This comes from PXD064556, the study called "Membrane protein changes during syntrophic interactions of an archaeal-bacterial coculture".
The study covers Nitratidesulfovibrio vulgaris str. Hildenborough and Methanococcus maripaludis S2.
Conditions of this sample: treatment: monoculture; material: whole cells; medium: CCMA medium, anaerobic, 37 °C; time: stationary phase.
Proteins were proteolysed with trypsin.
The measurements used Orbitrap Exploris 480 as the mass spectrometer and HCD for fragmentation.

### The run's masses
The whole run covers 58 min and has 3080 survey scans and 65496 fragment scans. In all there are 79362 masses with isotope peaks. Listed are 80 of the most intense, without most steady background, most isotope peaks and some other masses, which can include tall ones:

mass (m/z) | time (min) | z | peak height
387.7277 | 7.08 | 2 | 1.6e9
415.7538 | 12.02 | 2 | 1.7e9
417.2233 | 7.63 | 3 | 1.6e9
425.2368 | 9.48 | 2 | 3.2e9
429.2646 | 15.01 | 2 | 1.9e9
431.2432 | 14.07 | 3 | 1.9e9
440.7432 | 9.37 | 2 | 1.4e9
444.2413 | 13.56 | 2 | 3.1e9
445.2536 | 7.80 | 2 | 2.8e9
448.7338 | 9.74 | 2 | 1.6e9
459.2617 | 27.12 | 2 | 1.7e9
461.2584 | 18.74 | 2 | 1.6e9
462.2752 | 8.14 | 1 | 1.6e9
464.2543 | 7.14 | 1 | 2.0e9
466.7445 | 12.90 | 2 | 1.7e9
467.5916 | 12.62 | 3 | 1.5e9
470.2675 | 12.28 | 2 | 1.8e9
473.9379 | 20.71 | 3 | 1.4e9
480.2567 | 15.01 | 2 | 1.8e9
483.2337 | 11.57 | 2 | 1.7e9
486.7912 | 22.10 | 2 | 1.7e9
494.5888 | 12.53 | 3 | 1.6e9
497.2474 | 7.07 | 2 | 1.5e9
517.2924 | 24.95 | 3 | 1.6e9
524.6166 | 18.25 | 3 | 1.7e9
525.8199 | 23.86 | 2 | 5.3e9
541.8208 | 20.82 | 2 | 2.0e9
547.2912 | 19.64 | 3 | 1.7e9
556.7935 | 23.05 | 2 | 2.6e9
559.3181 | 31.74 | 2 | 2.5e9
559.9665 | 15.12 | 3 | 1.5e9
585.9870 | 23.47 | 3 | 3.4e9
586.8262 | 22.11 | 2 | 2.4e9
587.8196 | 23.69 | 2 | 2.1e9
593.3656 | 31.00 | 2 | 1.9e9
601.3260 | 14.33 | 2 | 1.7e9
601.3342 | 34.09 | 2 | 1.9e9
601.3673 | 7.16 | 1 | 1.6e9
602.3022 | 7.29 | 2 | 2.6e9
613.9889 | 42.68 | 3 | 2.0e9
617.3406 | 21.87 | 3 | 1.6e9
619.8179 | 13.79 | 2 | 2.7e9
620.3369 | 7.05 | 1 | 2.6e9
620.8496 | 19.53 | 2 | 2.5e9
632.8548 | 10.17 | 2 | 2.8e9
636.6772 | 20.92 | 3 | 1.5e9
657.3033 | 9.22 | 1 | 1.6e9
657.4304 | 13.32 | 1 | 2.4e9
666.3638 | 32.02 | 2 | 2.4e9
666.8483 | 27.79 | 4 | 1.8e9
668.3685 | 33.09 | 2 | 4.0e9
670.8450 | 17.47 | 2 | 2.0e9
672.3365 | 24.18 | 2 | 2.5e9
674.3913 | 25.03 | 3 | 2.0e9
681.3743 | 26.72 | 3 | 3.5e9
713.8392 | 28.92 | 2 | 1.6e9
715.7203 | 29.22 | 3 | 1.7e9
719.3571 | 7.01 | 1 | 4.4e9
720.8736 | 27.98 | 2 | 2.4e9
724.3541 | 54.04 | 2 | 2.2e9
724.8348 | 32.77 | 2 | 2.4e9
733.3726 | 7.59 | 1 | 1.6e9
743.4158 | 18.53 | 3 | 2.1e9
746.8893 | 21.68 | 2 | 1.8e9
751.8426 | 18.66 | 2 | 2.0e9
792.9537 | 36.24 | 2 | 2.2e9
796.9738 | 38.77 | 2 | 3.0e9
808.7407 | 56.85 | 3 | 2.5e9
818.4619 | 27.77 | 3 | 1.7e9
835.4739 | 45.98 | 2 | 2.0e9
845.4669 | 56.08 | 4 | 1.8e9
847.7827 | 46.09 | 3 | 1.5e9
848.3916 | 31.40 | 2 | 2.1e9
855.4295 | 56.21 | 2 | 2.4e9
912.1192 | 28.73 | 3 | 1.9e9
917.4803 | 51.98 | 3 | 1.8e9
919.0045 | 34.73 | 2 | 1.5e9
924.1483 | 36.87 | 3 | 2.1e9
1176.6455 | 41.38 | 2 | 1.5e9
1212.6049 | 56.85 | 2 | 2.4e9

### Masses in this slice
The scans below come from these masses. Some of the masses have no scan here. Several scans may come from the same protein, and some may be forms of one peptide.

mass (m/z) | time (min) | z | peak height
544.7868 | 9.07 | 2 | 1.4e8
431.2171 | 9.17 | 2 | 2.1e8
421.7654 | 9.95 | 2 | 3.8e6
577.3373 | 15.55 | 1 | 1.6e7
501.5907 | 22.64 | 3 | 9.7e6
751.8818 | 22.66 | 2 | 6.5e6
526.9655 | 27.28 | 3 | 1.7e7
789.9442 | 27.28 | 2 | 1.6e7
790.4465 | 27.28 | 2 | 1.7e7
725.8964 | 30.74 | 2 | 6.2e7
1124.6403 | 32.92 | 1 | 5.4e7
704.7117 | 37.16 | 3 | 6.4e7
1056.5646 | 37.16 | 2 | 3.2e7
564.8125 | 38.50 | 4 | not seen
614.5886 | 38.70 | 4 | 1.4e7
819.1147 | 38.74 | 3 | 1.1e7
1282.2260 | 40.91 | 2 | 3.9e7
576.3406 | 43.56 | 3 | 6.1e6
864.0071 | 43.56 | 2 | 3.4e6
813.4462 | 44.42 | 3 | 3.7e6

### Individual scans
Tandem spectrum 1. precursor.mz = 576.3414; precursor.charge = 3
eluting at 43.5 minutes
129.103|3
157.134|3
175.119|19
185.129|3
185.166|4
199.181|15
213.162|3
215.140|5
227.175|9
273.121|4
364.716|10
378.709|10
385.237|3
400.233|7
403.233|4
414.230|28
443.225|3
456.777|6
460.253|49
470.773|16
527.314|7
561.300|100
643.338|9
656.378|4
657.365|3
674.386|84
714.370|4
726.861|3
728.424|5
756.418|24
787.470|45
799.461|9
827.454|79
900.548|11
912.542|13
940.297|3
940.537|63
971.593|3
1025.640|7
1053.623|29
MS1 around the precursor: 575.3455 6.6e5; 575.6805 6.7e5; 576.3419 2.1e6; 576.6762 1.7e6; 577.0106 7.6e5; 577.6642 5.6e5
Candidate sequences:
- GGARPFGLALLITGIDR, probability 0.99
From: Proteasome subunit alpha (psmA, Q6M0L9)
Peak assignments: 175.119 is y1; 403.233 is y3; 460.253 is y4; 561.300 is y5; 674.386 is y6; 787.470 is y7; 900.548 is y8; 971.593 is y9; 643.338 is b7; 756.418 is b8; 378.709 is b8 2+; 827.454 is b9; 414.230 is b9 2+; 940.537 is b10; 470.773 is b10 2+; 1053.623 is b11; 527.314 is b11 2+; 273.121 is y2-NH3; 443.225 is y4-NH3; 656.378 is y6-H2O; 657.365 is y6-NH3; 385.237 is y7-H2O 2+; 728.424 is a8; 799.461 is a9; 912.542 is a10; 157.134 is int(LA-CO); 185.129 is int(LA); 199.181 is int(LL-CO); 215.140 is int(IT); 227.175 is int(LL)

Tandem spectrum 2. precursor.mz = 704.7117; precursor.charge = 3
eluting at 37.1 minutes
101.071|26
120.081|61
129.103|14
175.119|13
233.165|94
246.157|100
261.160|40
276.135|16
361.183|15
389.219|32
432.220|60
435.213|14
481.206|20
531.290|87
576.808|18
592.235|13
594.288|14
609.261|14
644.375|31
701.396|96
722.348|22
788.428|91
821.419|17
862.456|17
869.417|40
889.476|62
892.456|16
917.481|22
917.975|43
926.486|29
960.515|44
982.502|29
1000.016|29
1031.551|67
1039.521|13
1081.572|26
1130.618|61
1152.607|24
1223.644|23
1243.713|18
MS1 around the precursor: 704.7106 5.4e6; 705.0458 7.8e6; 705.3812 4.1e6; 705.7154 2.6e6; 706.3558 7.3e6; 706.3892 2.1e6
Candidate sequences:
- IFQIDDHIVAATSGLVADAR, probability 0.99
From: Proteasome subunit alpha (psmA, Q6M0L9)
Peak assignments: 175.119 is y1; 246.157 is y2; 361.183 is y3; 432.220 is y4; 531.290 is y5; 644.375 is y6; 701.396 is y7; 788.428 is y8; 889.476 is y9; 960.515 is y10; 1031.551 is y11; 1130.618 is y12; 1243.713 is y13; 862.456 is y17 2+; 926.486 is y18 2+; 1000.016 is y19 2+; 261.160 is b2; 389.219 is b3; 869.417 is b7; 435.213 is b7 2+; 982.502 is b8; 1081.572 is b9; 1152.607 is b10; 576.808 is b10 2+; 1223.644 is b11; 917.481 is y18-H2O 2+; 917.975 is y18-NH3 2+; 233.165 is a2; 276.135 is int(FQ); 481.206 is int(IDDH); 101.071 is imm(Q); 120.081 is imm(F)

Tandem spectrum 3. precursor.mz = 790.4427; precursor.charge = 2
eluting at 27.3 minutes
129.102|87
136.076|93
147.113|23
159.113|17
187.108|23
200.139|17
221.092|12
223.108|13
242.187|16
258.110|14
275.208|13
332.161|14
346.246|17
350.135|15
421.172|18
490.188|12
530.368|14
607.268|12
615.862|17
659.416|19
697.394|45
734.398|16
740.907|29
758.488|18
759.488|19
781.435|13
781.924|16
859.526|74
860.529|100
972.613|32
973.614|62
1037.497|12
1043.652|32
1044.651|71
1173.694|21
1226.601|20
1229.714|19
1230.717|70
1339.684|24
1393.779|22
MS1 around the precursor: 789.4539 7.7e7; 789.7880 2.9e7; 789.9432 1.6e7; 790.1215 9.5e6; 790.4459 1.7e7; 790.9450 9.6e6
Candidate sequences:
- VSYGEAITVEALAKK isolated at M+1, probability 0.99
From: Proteasome subunit alpha (psmA, Q6M0L9)
Peak assignments: 147.113 is y1; 275.208 is y2; 346.246 is y3; 530.368 is y5; 659.416 is y6; 859.526 is y8; 972.613 is y9; 1043.652 is y10; 1229.714 is y12; 187.108 is b2; 607.268 is b6; 129.102 is y1-H2O; 332.161 is b3-H2O; 159.113 is a2; 781.435 is prec-NH3 2+; 258.110 is int(GEA); 350.135 is int(YGE); 421.172 is int(YGEA); 136.076 is imm(Y); 860.529 is y8 isotope; 973.614 is y9 isotope; 1044.651 is y10 isotope; 1230.717 is y12 isotope

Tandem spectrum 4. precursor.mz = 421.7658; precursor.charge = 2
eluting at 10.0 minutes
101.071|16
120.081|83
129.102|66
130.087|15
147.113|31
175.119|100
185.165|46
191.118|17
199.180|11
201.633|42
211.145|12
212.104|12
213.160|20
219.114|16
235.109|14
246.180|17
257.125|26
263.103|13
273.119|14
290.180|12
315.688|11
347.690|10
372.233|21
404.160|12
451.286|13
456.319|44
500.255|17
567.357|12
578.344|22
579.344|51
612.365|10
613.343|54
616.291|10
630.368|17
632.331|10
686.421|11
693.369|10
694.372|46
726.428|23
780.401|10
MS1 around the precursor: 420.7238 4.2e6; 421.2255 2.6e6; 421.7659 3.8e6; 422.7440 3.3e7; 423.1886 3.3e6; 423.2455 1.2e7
Candidate sequences:
- VLIDRAR, probability 0.65
- VLTPRTR, probability 0.25
Different peptides fit this precursor.
From: Proteasome subunit alpha (psmA, Q6M0L9), if the peptide is right
Peak assignments, assuming the first: 175.119 is y1; 630.368 is y5; 315.688 is y5 2+; 372.233 is y6 2+; 213.160 is b2; 500.255 is y4-NH3; 613.343 is y5-NH3; 726.428 is y6-NH3; 185.165 is a2

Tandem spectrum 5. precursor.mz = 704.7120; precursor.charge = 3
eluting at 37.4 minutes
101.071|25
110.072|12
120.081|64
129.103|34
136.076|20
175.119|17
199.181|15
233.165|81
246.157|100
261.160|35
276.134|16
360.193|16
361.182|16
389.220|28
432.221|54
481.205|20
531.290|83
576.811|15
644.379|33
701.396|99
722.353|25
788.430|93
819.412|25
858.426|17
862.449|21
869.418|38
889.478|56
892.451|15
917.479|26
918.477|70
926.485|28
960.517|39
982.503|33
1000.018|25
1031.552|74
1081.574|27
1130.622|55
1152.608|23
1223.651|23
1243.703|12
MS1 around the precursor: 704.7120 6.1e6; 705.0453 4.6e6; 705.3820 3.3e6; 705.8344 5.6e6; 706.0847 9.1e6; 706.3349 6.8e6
Same precursor as scan 2 and at about the same time. Recurring here: scan 2's y9, y10, y11, y12, y13, y17 2+, y18 2+ and y19 2+.
Candidate sequences:
- IFQIDDHIVAATSGLVADAR, probability 0.99
From: Proteasome subunit alpha (psmA, Q6M0L9)
Peak assignments: 175.119 is y1; 246.157 is y2; 361.182 is y3; 432.221 is y4; 531.290 is y5; 644.379 is y6; 701.396 is y7; 788.430 is y8; 889.478 is y9; 960.517 is y10; 1031.552 is y11; 1130.622 is y12; 1243.703 is y13; 862.449 is y17 2+; 926.485 is y18 2+; 1000.018 is y19 2+; 261.160 is b2; 389.220 is b3; 869.418 is b7; 982.503 is b8; 1081.574 is b9; 1152.608 is b10; 576.811 is b10 2+; 1223.651 is b11; 917.479 is y18-H2O 2+; 233.165 is a2; 276.134 is int(FQ); 481.205 is int(IDDH); 101.071 is imm(Q); 110.072 is imm(H); 120.081 is imm(F)

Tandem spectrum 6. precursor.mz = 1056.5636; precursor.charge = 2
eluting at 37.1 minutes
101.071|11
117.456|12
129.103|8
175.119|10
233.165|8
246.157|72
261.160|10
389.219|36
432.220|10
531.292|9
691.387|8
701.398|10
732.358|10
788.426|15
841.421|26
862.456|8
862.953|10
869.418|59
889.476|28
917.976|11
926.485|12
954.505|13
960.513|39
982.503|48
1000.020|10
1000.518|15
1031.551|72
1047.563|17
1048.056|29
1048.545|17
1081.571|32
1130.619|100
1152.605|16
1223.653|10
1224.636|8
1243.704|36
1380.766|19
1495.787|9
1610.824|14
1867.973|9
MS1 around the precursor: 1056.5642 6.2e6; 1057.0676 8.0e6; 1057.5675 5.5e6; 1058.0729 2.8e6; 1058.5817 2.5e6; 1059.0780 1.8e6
Same neutral mass as scan 2, at another charge and at about the same time. Shared peaks include that scan's y9, y10, y11, y12, y13, y17 2+, y18 2+ and y19 2+.
Candidate sequences:
- IFQIDDHIVAATSGLVADAR, probability 0.99
From: Proteasome subunit alpha (psmA, Q6M0L9)
Peak assignments: 175.119 is y1; 246.157 is y2; 432.220 is y4; 531.292 is y5; 701.398 is y7; 788.426 is y8; 889.476 is y9; 960.513 is y10; 1031.551 is y11; 1130.619 is y12; 1243.704 is y13; 1380.766 is y14; 1495.787 is y15; 1610.824 is y16; 862.456 is y17 2+; 926.485 is y18 2+; 1000.020 is y19 2+; 261.160 is b2; 389.219 is b3; 732.358 is b6; 869.418 is b7; 982.503 is b8; 1081.571 is b9; 1152.605 is b10; 1223.653 is b11; 917.976 is y18-NH3 2+; 233.165 is a2; 841.421 is a7; 954.505 is a8; 1047.563 is prec-H2O 2+; 1048.056 is prec-NH3 2+; 101.071 is imm(Q); 862.953 is y17 2+ isotope; 1000.518 is y19 2+ isotope

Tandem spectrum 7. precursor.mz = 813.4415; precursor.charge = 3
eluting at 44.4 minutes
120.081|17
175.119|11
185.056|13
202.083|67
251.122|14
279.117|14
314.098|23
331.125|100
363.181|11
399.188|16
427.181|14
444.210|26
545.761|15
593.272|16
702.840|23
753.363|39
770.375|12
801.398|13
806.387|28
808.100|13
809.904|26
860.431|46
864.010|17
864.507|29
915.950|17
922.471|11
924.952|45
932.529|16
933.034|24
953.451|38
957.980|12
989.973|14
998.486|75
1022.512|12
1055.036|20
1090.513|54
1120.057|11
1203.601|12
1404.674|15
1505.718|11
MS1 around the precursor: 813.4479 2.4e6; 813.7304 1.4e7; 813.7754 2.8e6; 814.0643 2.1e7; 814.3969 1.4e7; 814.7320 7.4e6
Candidate sequences:
- [Gln->pyro-Glu]-QAYTQHGGARPFGLALLITGIDR, probability 0.60
From: Proteasome subunit alpha (psmA, Q6M0L9), if the peptide is right
Peak assignments: 175.119 is y1; 864.010 is y17 2+; 932.529 is y18 2+; 120.081 is imm(F); 864.507 is y17 2+ isotope; 933.034 is y18 2+ isotope
Looks chimeric with: SNELFETLTSNIHFNVTEMGR (3+, m/z 813.73): 202.083 is b2; 331.125 is b3; 363.181 is y3; 444.210 is b4; 593.272 is y5; 806.387 is y7; 953.451 is y8; 1090.513 is y9; 1203.601 is y10; 1404.674 is y12; 1505.718 is y13

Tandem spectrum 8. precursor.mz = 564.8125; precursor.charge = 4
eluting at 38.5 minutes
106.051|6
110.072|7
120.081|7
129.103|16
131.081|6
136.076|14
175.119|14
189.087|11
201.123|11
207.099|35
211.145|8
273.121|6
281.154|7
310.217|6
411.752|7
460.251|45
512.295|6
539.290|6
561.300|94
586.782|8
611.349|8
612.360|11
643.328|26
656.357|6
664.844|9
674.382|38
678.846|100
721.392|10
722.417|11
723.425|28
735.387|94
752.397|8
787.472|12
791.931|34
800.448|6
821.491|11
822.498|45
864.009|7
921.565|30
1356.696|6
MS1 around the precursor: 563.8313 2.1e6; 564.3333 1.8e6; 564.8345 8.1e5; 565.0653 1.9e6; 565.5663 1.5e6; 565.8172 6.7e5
Relative to scan 1, the neutral mass is about 529.22 Da heavier. The peaks in common include scan 1's y1, y4, y5, y6 and y7. Moved by the same mass, divided by the ion's charge: that scan's b8 2+ to 643.328 (b12 2+ here), b9 to 1356.696 (b13 here), b9 2+ to 678.846 (b13 2+ here), b10 2+ to 735.387 (b14 2+ here), b11 2+ to 791.931 (b15 2+ here).
Candidate sequences:
- YTQHGGARPFGLALLITGIDR, probability 0.99
From: Proteasome subunit alpha (psmA, Q6M0L9)
Peak assignments: 175.119 is y1; 460.251 is y4; 561.300 is y5; 281.154 is y5 2+; 674.382 is y6; 787.472 is y7; 864.009 is y17 2+; 586.782 is b11 2+; 643.328 is b12 2+; 1356.696 is b13; 678.846 is b13 2+; 735.387 is b14 2+; 791.931 is b15 2+; 656.357 is b19 3+; 273.121 is y2-NH3; 110.072 is imm(H); 120.081 is imm(F); 136.076 is imm(Y)

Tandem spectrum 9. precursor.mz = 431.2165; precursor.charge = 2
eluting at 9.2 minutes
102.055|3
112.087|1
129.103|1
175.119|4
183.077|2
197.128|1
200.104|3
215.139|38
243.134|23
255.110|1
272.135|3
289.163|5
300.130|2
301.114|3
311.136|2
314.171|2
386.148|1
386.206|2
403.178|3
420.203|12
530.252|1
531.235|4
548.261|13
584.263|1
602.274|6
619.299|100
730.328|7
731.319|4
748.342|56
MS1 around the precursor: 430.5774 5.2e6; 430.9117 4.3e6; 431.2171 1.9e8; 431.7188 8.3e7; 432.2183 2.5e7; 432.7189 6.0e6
Candidate sequences:
- IEAQMNR, probability 0.50
- LEAQMNR, probability 0.50
Leucine and isoleucine cannot be told apart here.
From: Proteasome subunit alpha (psmA, Q6M0L9)
Peak assignments, assuming the first: 175.119 is y1; 289.163 is y2; 420.203 is y3; 548.261 is y4; 619.299 is y5; 748.342 is y6; 243.134 is b2; 314.171 is b3; 272.135 is y2-NH3; 403.178 is y3-NH3; 530.252 is y4-H2O; 531.235 is y4-NH3; 602.274 is y5-NH3; 730.328 is y6-H2O; 731.319 is y6-NH3; 215.139 is a2; 200.104 is int(AQ); 102.055 is imm(E); 112.087 is imm(R-NH3)

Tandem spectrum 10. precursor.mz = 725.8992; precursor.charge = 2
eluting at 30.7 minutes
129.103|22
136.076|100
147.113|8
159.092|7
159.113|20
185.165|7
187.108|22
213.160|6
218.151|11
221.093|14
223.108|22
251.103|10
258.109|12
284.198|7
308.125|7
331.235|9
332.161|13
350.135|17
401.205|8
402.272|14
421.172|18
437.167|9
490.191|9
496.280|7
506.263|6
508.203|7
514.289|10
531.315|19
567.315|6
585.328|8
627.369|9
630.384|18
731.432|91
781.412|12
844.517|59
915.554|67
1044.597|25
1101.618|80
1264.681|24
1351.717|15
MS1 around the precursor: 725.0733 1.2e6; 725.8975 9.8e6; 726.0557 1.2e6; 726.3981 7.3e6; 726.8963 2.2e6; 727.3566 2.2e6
Candidate sequences:
- VSYGEAITVEALAK, probability 0.99
From: Proteasome subunit alpha (psmA, Q6M0L9)
Peak assignments: 147.113 is y1; 218.151 is y2; 331.235 is y3; 402.272 is y4; 531.315 is y5; 630.384 is y6; 731.432 is y7; 844.517 is y8; 915.554 is y9; 1044.597 is y10; 1101.618 is y11; 1264.681 is y12; 1351.717 is y13; 187.108 is b2; 129.103 is y1-H2O; 514.289 is y5-NH3; 332.161 is b3-H2O; 159.113 is a2; 221.093 is int(YG); 223.108 is int(SY-CO); 251.103 is int(SY); 258.109 is int(GEA); 308.125 is int(SYG); 350.135 is int(YGE); 401.205 is int(TVEA); 421.172 is int(YGEA); 437.167 is int(SYGE); 136.076 is imm(Y)

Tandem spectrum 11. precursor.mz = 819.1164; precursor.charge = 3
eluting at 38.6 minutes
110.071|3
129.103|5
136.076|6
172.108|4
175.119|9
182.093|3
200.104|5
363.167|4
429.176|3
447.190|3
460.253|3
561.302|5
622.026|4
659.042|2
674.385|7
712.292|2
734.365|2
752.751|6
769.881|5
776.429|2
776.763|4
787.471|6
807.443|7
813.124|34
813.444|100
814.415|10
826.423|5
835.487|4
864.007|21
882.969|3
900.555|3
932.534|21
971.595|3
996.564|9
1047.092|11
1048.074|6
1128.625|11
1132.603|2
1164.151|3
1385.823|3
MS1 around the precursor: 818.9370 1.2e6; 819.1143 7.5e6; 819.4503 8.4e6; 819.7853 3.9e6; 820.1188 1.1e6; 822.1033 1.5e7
Relative to scan 8, this peptide measures about 199.11 Da heavier. The peaks in common include scan 8's y1, y4, y5, y6, y7 and y17 2+.
Candidate sequences:
- QAYTQHGGARPFGLALLITGIDR, probability 0.99
From: Proteasome subunit alpha (psmA, Q6M0L9)
Peak assignments: 175.119 is y1; 460.253 is y4; 561.302 is y5; 674.385 is y6; 787.471 is y7; 900.555 is y8; 971.595 is y9; 1385.823 is y13; 835.487 is y16 2+; 864.007 is y17 2+; 932.534 is y18 2+; 996.564 is y19 2+; 1047.092 is y20 2+; 1128.625 is y21 2+; 752.751 is y21 3+; 1164.151 is y22 2+; 776.429 is y22 3+; 200.104 is b2; 363.167 is b3; 182.093 is b2-H2O; 447.190 is b4-NH3; 734.365 is b14-NH3 2+; 769.881 is b15-NH3 2+; 826.423 is b16-NH3 2+; 882.969 is b17-NH3 2+; 1132.603 is b22-NH3 2+; 172.108 is a2; 813.444 is prec-NH3 3+; 110.071 is imm(H); 136.076 is imm(Y); 776.763 is y22 3+ isotope

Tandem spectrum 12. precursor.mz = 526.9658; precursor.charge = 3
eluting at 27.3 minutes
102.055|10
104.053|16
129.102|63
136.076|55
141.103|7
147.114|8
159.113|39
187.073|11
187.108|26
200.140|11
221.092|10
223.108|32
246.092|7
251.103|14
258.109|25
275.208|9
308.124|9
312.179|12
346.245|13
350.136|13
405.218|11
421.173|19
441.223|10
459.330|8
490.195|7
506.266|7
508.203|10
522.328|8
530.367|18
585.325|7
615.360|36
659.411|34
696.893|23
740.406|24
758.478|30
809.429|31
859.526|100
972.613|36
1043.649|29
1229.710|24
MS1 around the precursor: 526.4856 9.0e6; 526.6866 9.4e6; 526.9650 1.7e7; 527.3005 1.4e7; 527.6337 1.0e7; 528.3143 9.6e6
Against scan 10, the neutral mass is about 128.09 Da heavier. Recurring here: that scan's b2 and y1. Moved by the same mass: scan 10's y2 to 346.245 (y3 here), y3 to 459.330 (y4 here), y4 to 530.367 (y5 here), y5 to 659.411 (y6 here), y6 to 758.478 (y7 here).
Candidate sequences:
- VSYGEAITVEALAKK, probability 0.99
From: Proteasome subunit alpha (psmA, Q6M0L9)
Peak assignments: 147.114 is y1; 275.208 is y2; 346.245 is y3; 459.330 is y4; 530.367 is y5; 659.411 is y6; 758.478 is y7; 859.526 is y8; 972.613 is y9; 1043.649 is y10; 522.328 is y10 2+; 1229.710 is y12; 615.360 is y12 2+; 696.893 is y13 2+; 740.406 is y14 2+; 187.108 is b2; 129.102 is y1-H2O; 159.113 is a2; 187.073 is int(GE); 200.140 is int(AK); 221.092 is int(YG); 223.108 is int(SY-CO); 251.103 is int(SY); 258.109 is int(GEA); 308.124 is int(SYG); 350.136 is int(YGE); 421.173 is int(YGEA); 102.055 is imm(E); 136.076 is imm(Y)

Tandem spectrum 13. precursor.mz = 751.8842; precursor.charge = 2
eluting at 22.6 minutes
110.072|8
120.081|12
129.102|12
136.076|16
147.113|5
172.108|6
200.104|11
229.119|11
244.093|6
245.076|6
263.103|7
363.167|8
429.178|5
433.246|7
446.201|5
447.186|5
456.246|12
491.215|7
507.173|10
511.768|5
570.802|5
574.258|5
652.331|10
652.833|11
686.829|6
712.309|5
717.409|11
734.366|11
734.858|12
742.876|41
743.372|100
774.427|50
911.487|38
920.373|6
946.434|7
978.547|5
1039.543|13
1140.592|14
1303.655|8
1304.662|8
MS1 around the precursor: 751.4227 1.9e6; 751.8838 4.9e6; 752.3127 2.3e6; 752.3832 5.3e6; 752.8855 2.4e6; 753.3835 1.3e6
Against scan 11, this peptide measures about 952.57 Da lighter. The peaks in common include that scan's b2 and b3. Shifted by that mass, divided by the ion's charge: scan 11's y13 to 433.246 (y4 here), y18 2+ to 456.246 (y9 2+ here), y20 2+ to 570.802 (y11 2+ here), y21 2+ to 652.331 (y12 2+ here).
Candidate sequences:
- QAYTQHGGARPFGL, probability 0.99
From: Proteasome subunit alpha (psmA, Q6M0L9)
Peak assignments: 433.246 is y4; 717.409 is y7; 774.427 is y8; 911.487 is y9; 456.246 is y9 2+; 1039.543 is y10; 1140.592 is y11; 570.802 is y11 2+; 1303.655 is y12; 652.331 is y12 2+; 200.104 is b2; 363.167 is b3; 511.768 is y10-NH3 2+; 446.201 is b4-H2O; 447.186 is b4-NH3; 574.258 is b5-H2O; 712.309 is b6-NH3; 172.108 is a2; 742.876 is prec-H2O 2+; 743.372 is prec-NH3 2+; 110.072 is imm(H); 120.081 is imm(F); 136.076 is imm(Y); 652.833 is y12 2+ isotope; 1304.662 is y12 isotope

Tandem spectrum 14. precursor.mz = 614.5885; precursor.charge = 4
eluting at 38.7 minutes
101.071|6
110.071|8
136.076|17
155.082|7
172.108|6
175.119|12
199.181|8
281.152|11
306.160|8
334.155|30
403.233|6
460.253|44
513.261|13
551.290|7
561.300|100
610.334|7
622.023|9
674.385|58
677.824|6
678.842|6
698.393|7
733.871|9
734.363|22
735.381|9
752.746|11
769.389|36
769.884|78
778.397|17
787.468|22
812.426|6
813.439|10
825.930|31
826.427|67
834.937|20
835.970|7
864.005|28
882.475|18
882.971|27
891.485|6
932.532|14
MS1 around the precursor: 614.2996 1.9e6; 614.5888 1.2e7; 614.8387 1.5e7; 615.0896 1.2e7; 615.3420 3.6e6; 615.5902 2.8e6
The same neutral mass as scan 11, in a different charge state and at about the same time. Shared peaks include that scan's y1, y4, y5, y6, y7, y17 2+, y18 2+ and y21 3+.
Candidate sequences:
- QAYTQHGGARPFGLALLITGIDR, probability 0.99
From: Proteasome subunit alpha (psmA, Q6M0L9)
Peak assignments: 175.119 is y1; 403.233 is y3; 460.253 is y4; 561.300 is y5; 281.152 is y5 2+; 674.385 is y6; 787.468 is y7; 864.005 is y17 2+; 932.532 is y18 2+; 622.023 is y18 3+; 698.393 is y20 3+; 752.746 is y21 3+; 778.397 is b15 2+; 834.937 is b16 2+; 891.485 is b17 2+; 677.824 is b13-NH3 2+; 733.871 is b14-H2O 2+; 734.363 is b14-NH3 2+; 769.389 is b15-H2O 2+; 769.884 is b15-NH3 2+; 825.930 is b16-H2O 2+; 826.427 is b16-NH3 2+; 882.475 is b17-H2O 2+; 882.971 is b17-NH3 2+; 101.071 is a1; 172.108 is a2; 610.334 is prec-NH3 4+; 110.071 is imm(H); 136.076 is imm(Y)

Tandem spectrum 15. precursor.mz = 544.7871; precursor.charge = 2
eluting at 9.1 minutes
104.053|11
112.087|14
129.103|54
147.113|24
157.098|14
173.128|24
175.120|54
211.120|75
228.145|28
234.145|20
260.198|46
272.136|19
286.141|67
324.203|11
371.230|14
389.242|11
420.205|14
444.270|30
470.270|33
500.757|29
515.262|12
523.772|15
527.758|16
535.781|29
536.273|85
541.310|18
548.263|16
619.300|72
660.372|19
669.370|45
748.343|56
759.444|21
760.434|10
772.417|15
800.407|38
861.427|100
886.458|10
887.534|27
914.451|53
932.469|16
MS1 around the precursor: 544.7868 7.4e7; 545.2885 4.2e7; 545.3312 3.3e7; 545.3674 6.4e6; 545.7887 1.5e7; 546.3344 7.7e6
Candidate sequences:
- ARIEAQMNR, probability 0.50
- ARLEAQMNR, probability 0.50
Leucine and isoleucine cannot be told apart here.
From: Proteasome subunit alpha (psmA, Q6M0L9)
Peak assignments, assuming the first: 175.120 is y1; 420.205 is y3; 548.263 is y4; 619.300 is y5; 748.343 is y6; 861.427 is y7; 228.145 is b2; 470.270 is b4; 541.310 is b5; 669.370 is b6; 800.407 is b7; 914.451 is b8; 272.136 is y2-NH3; 500.757 is y8-NH3 2+; 211.120 is b2-NH3; 324.203 is b3-NH3; 772.417 is a7; 886.458 is a8; 535.781 is prec-H2O 2+; 536.273 is prec-NH3 2+; 104.053 is imm(M); 112.087 is imm(R-NH3)

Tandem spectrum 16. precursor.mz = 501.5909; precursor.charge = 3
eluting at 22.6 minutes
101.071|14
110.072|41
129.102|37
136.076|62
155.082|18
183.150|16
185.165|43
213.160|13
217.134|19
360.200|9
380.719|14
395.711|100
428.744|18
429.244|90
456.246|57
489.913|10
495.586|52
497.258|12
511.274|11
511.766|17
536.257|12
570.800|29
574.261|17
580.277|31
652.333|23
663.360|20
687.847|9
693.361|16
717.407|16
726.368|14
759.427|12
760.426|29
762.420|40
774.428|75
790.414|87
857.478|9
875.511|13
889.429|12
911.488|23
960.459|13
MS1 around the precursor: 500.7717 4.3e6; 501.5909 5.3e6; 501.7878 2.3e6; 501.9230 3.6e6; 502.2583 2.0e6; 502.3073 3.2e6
The same neutral mass as scan 13, in a different charge state and at about the same time. The peaks in common include that scan's y7, y8, y9, y9 2+, y11 2+ and y12 2+.
Candidate sequences:
- QAYTQHGGARPFGL, probability 0.90
From: Proteasome subunit alpha (psmA, Q6M0L9)
Peak assignments: 717.407 is y7; 774.428 is y8; 911.488 is y9; 456.246 is y9 2+; 570.800 is y11 2+; 652.333 is y12 2+; 687.847 is y13 2+; 511.766 is y10-NH3 2+; 574.261 is b5-H2O; 101.071 is a1; 495.586 is prec-H2O 3+; 110.072 is imm(H); 136.076 is imm(Y)

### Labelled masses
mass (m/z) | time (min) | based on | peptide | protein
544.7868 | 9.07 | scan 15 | ARIEAQMNR (I or L uncertain) | psmA
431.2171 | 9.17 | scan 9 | IEAQMNR (I or L uncertain) | psmA
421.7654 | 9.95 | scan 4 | VLIDRAR (uncertain) | psmA, if the peptide is right
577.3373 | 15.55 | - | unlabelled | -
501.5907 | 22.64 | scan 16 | QAYTQHGGARPFGL | psmA
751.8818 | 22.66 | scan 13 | QAYTQHGGARPFGL | psmA
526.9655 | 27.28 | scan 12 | VSYGEAITVEALAKK | psmA
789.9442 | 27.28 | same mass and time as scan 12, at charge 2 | VSYGEAITVEALAKK | psmA
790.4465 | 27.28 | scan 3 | VSYGEAITVEALAKK isolated at M+1 | psmA
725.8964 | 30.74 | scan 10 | VSYGEAITVEALAK | psmA
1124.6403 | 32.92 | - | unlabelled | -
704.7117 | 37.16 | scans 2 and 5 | IFQIDDHIVAATSGLVADAR | psmA
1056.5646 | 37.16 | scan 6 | IFQIDDHIVAATSGLVADAR | psmA
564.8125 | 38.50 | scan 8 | YTQHGGARPFGLALLITGIDR | psmA
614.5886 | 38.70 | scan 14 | QAYTQHGGARPFGLALLITGIDR | psmA
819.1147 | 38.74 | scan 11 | QAYTQHGGARPFGLALLITGIDR | psmA
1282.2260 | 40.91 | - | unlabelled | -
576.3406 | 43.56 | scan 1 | GGARPFGLALLITGIDR | psmA
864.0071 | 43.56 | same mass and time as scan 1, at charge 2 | GGARPFGLALLITGIDR | psmA
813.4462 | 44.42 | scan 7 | [Gln->pyro-Glu]-QAYTQHGGARPFGLALLITGIDR (uncertain) | psmA, if the peptide is right

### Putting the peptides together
- Scans 1, 2, 3, 5, 6, 8, 9, 10, 11, 12, 13, 14, 15 and 16: 9 peptides of Proteasome subunit alpha (psmA, Q6M0L9). These scans cover residues 69-88, 94-117 and 123-145 of its 259 residues. Scans 4 and 7 may belong here too.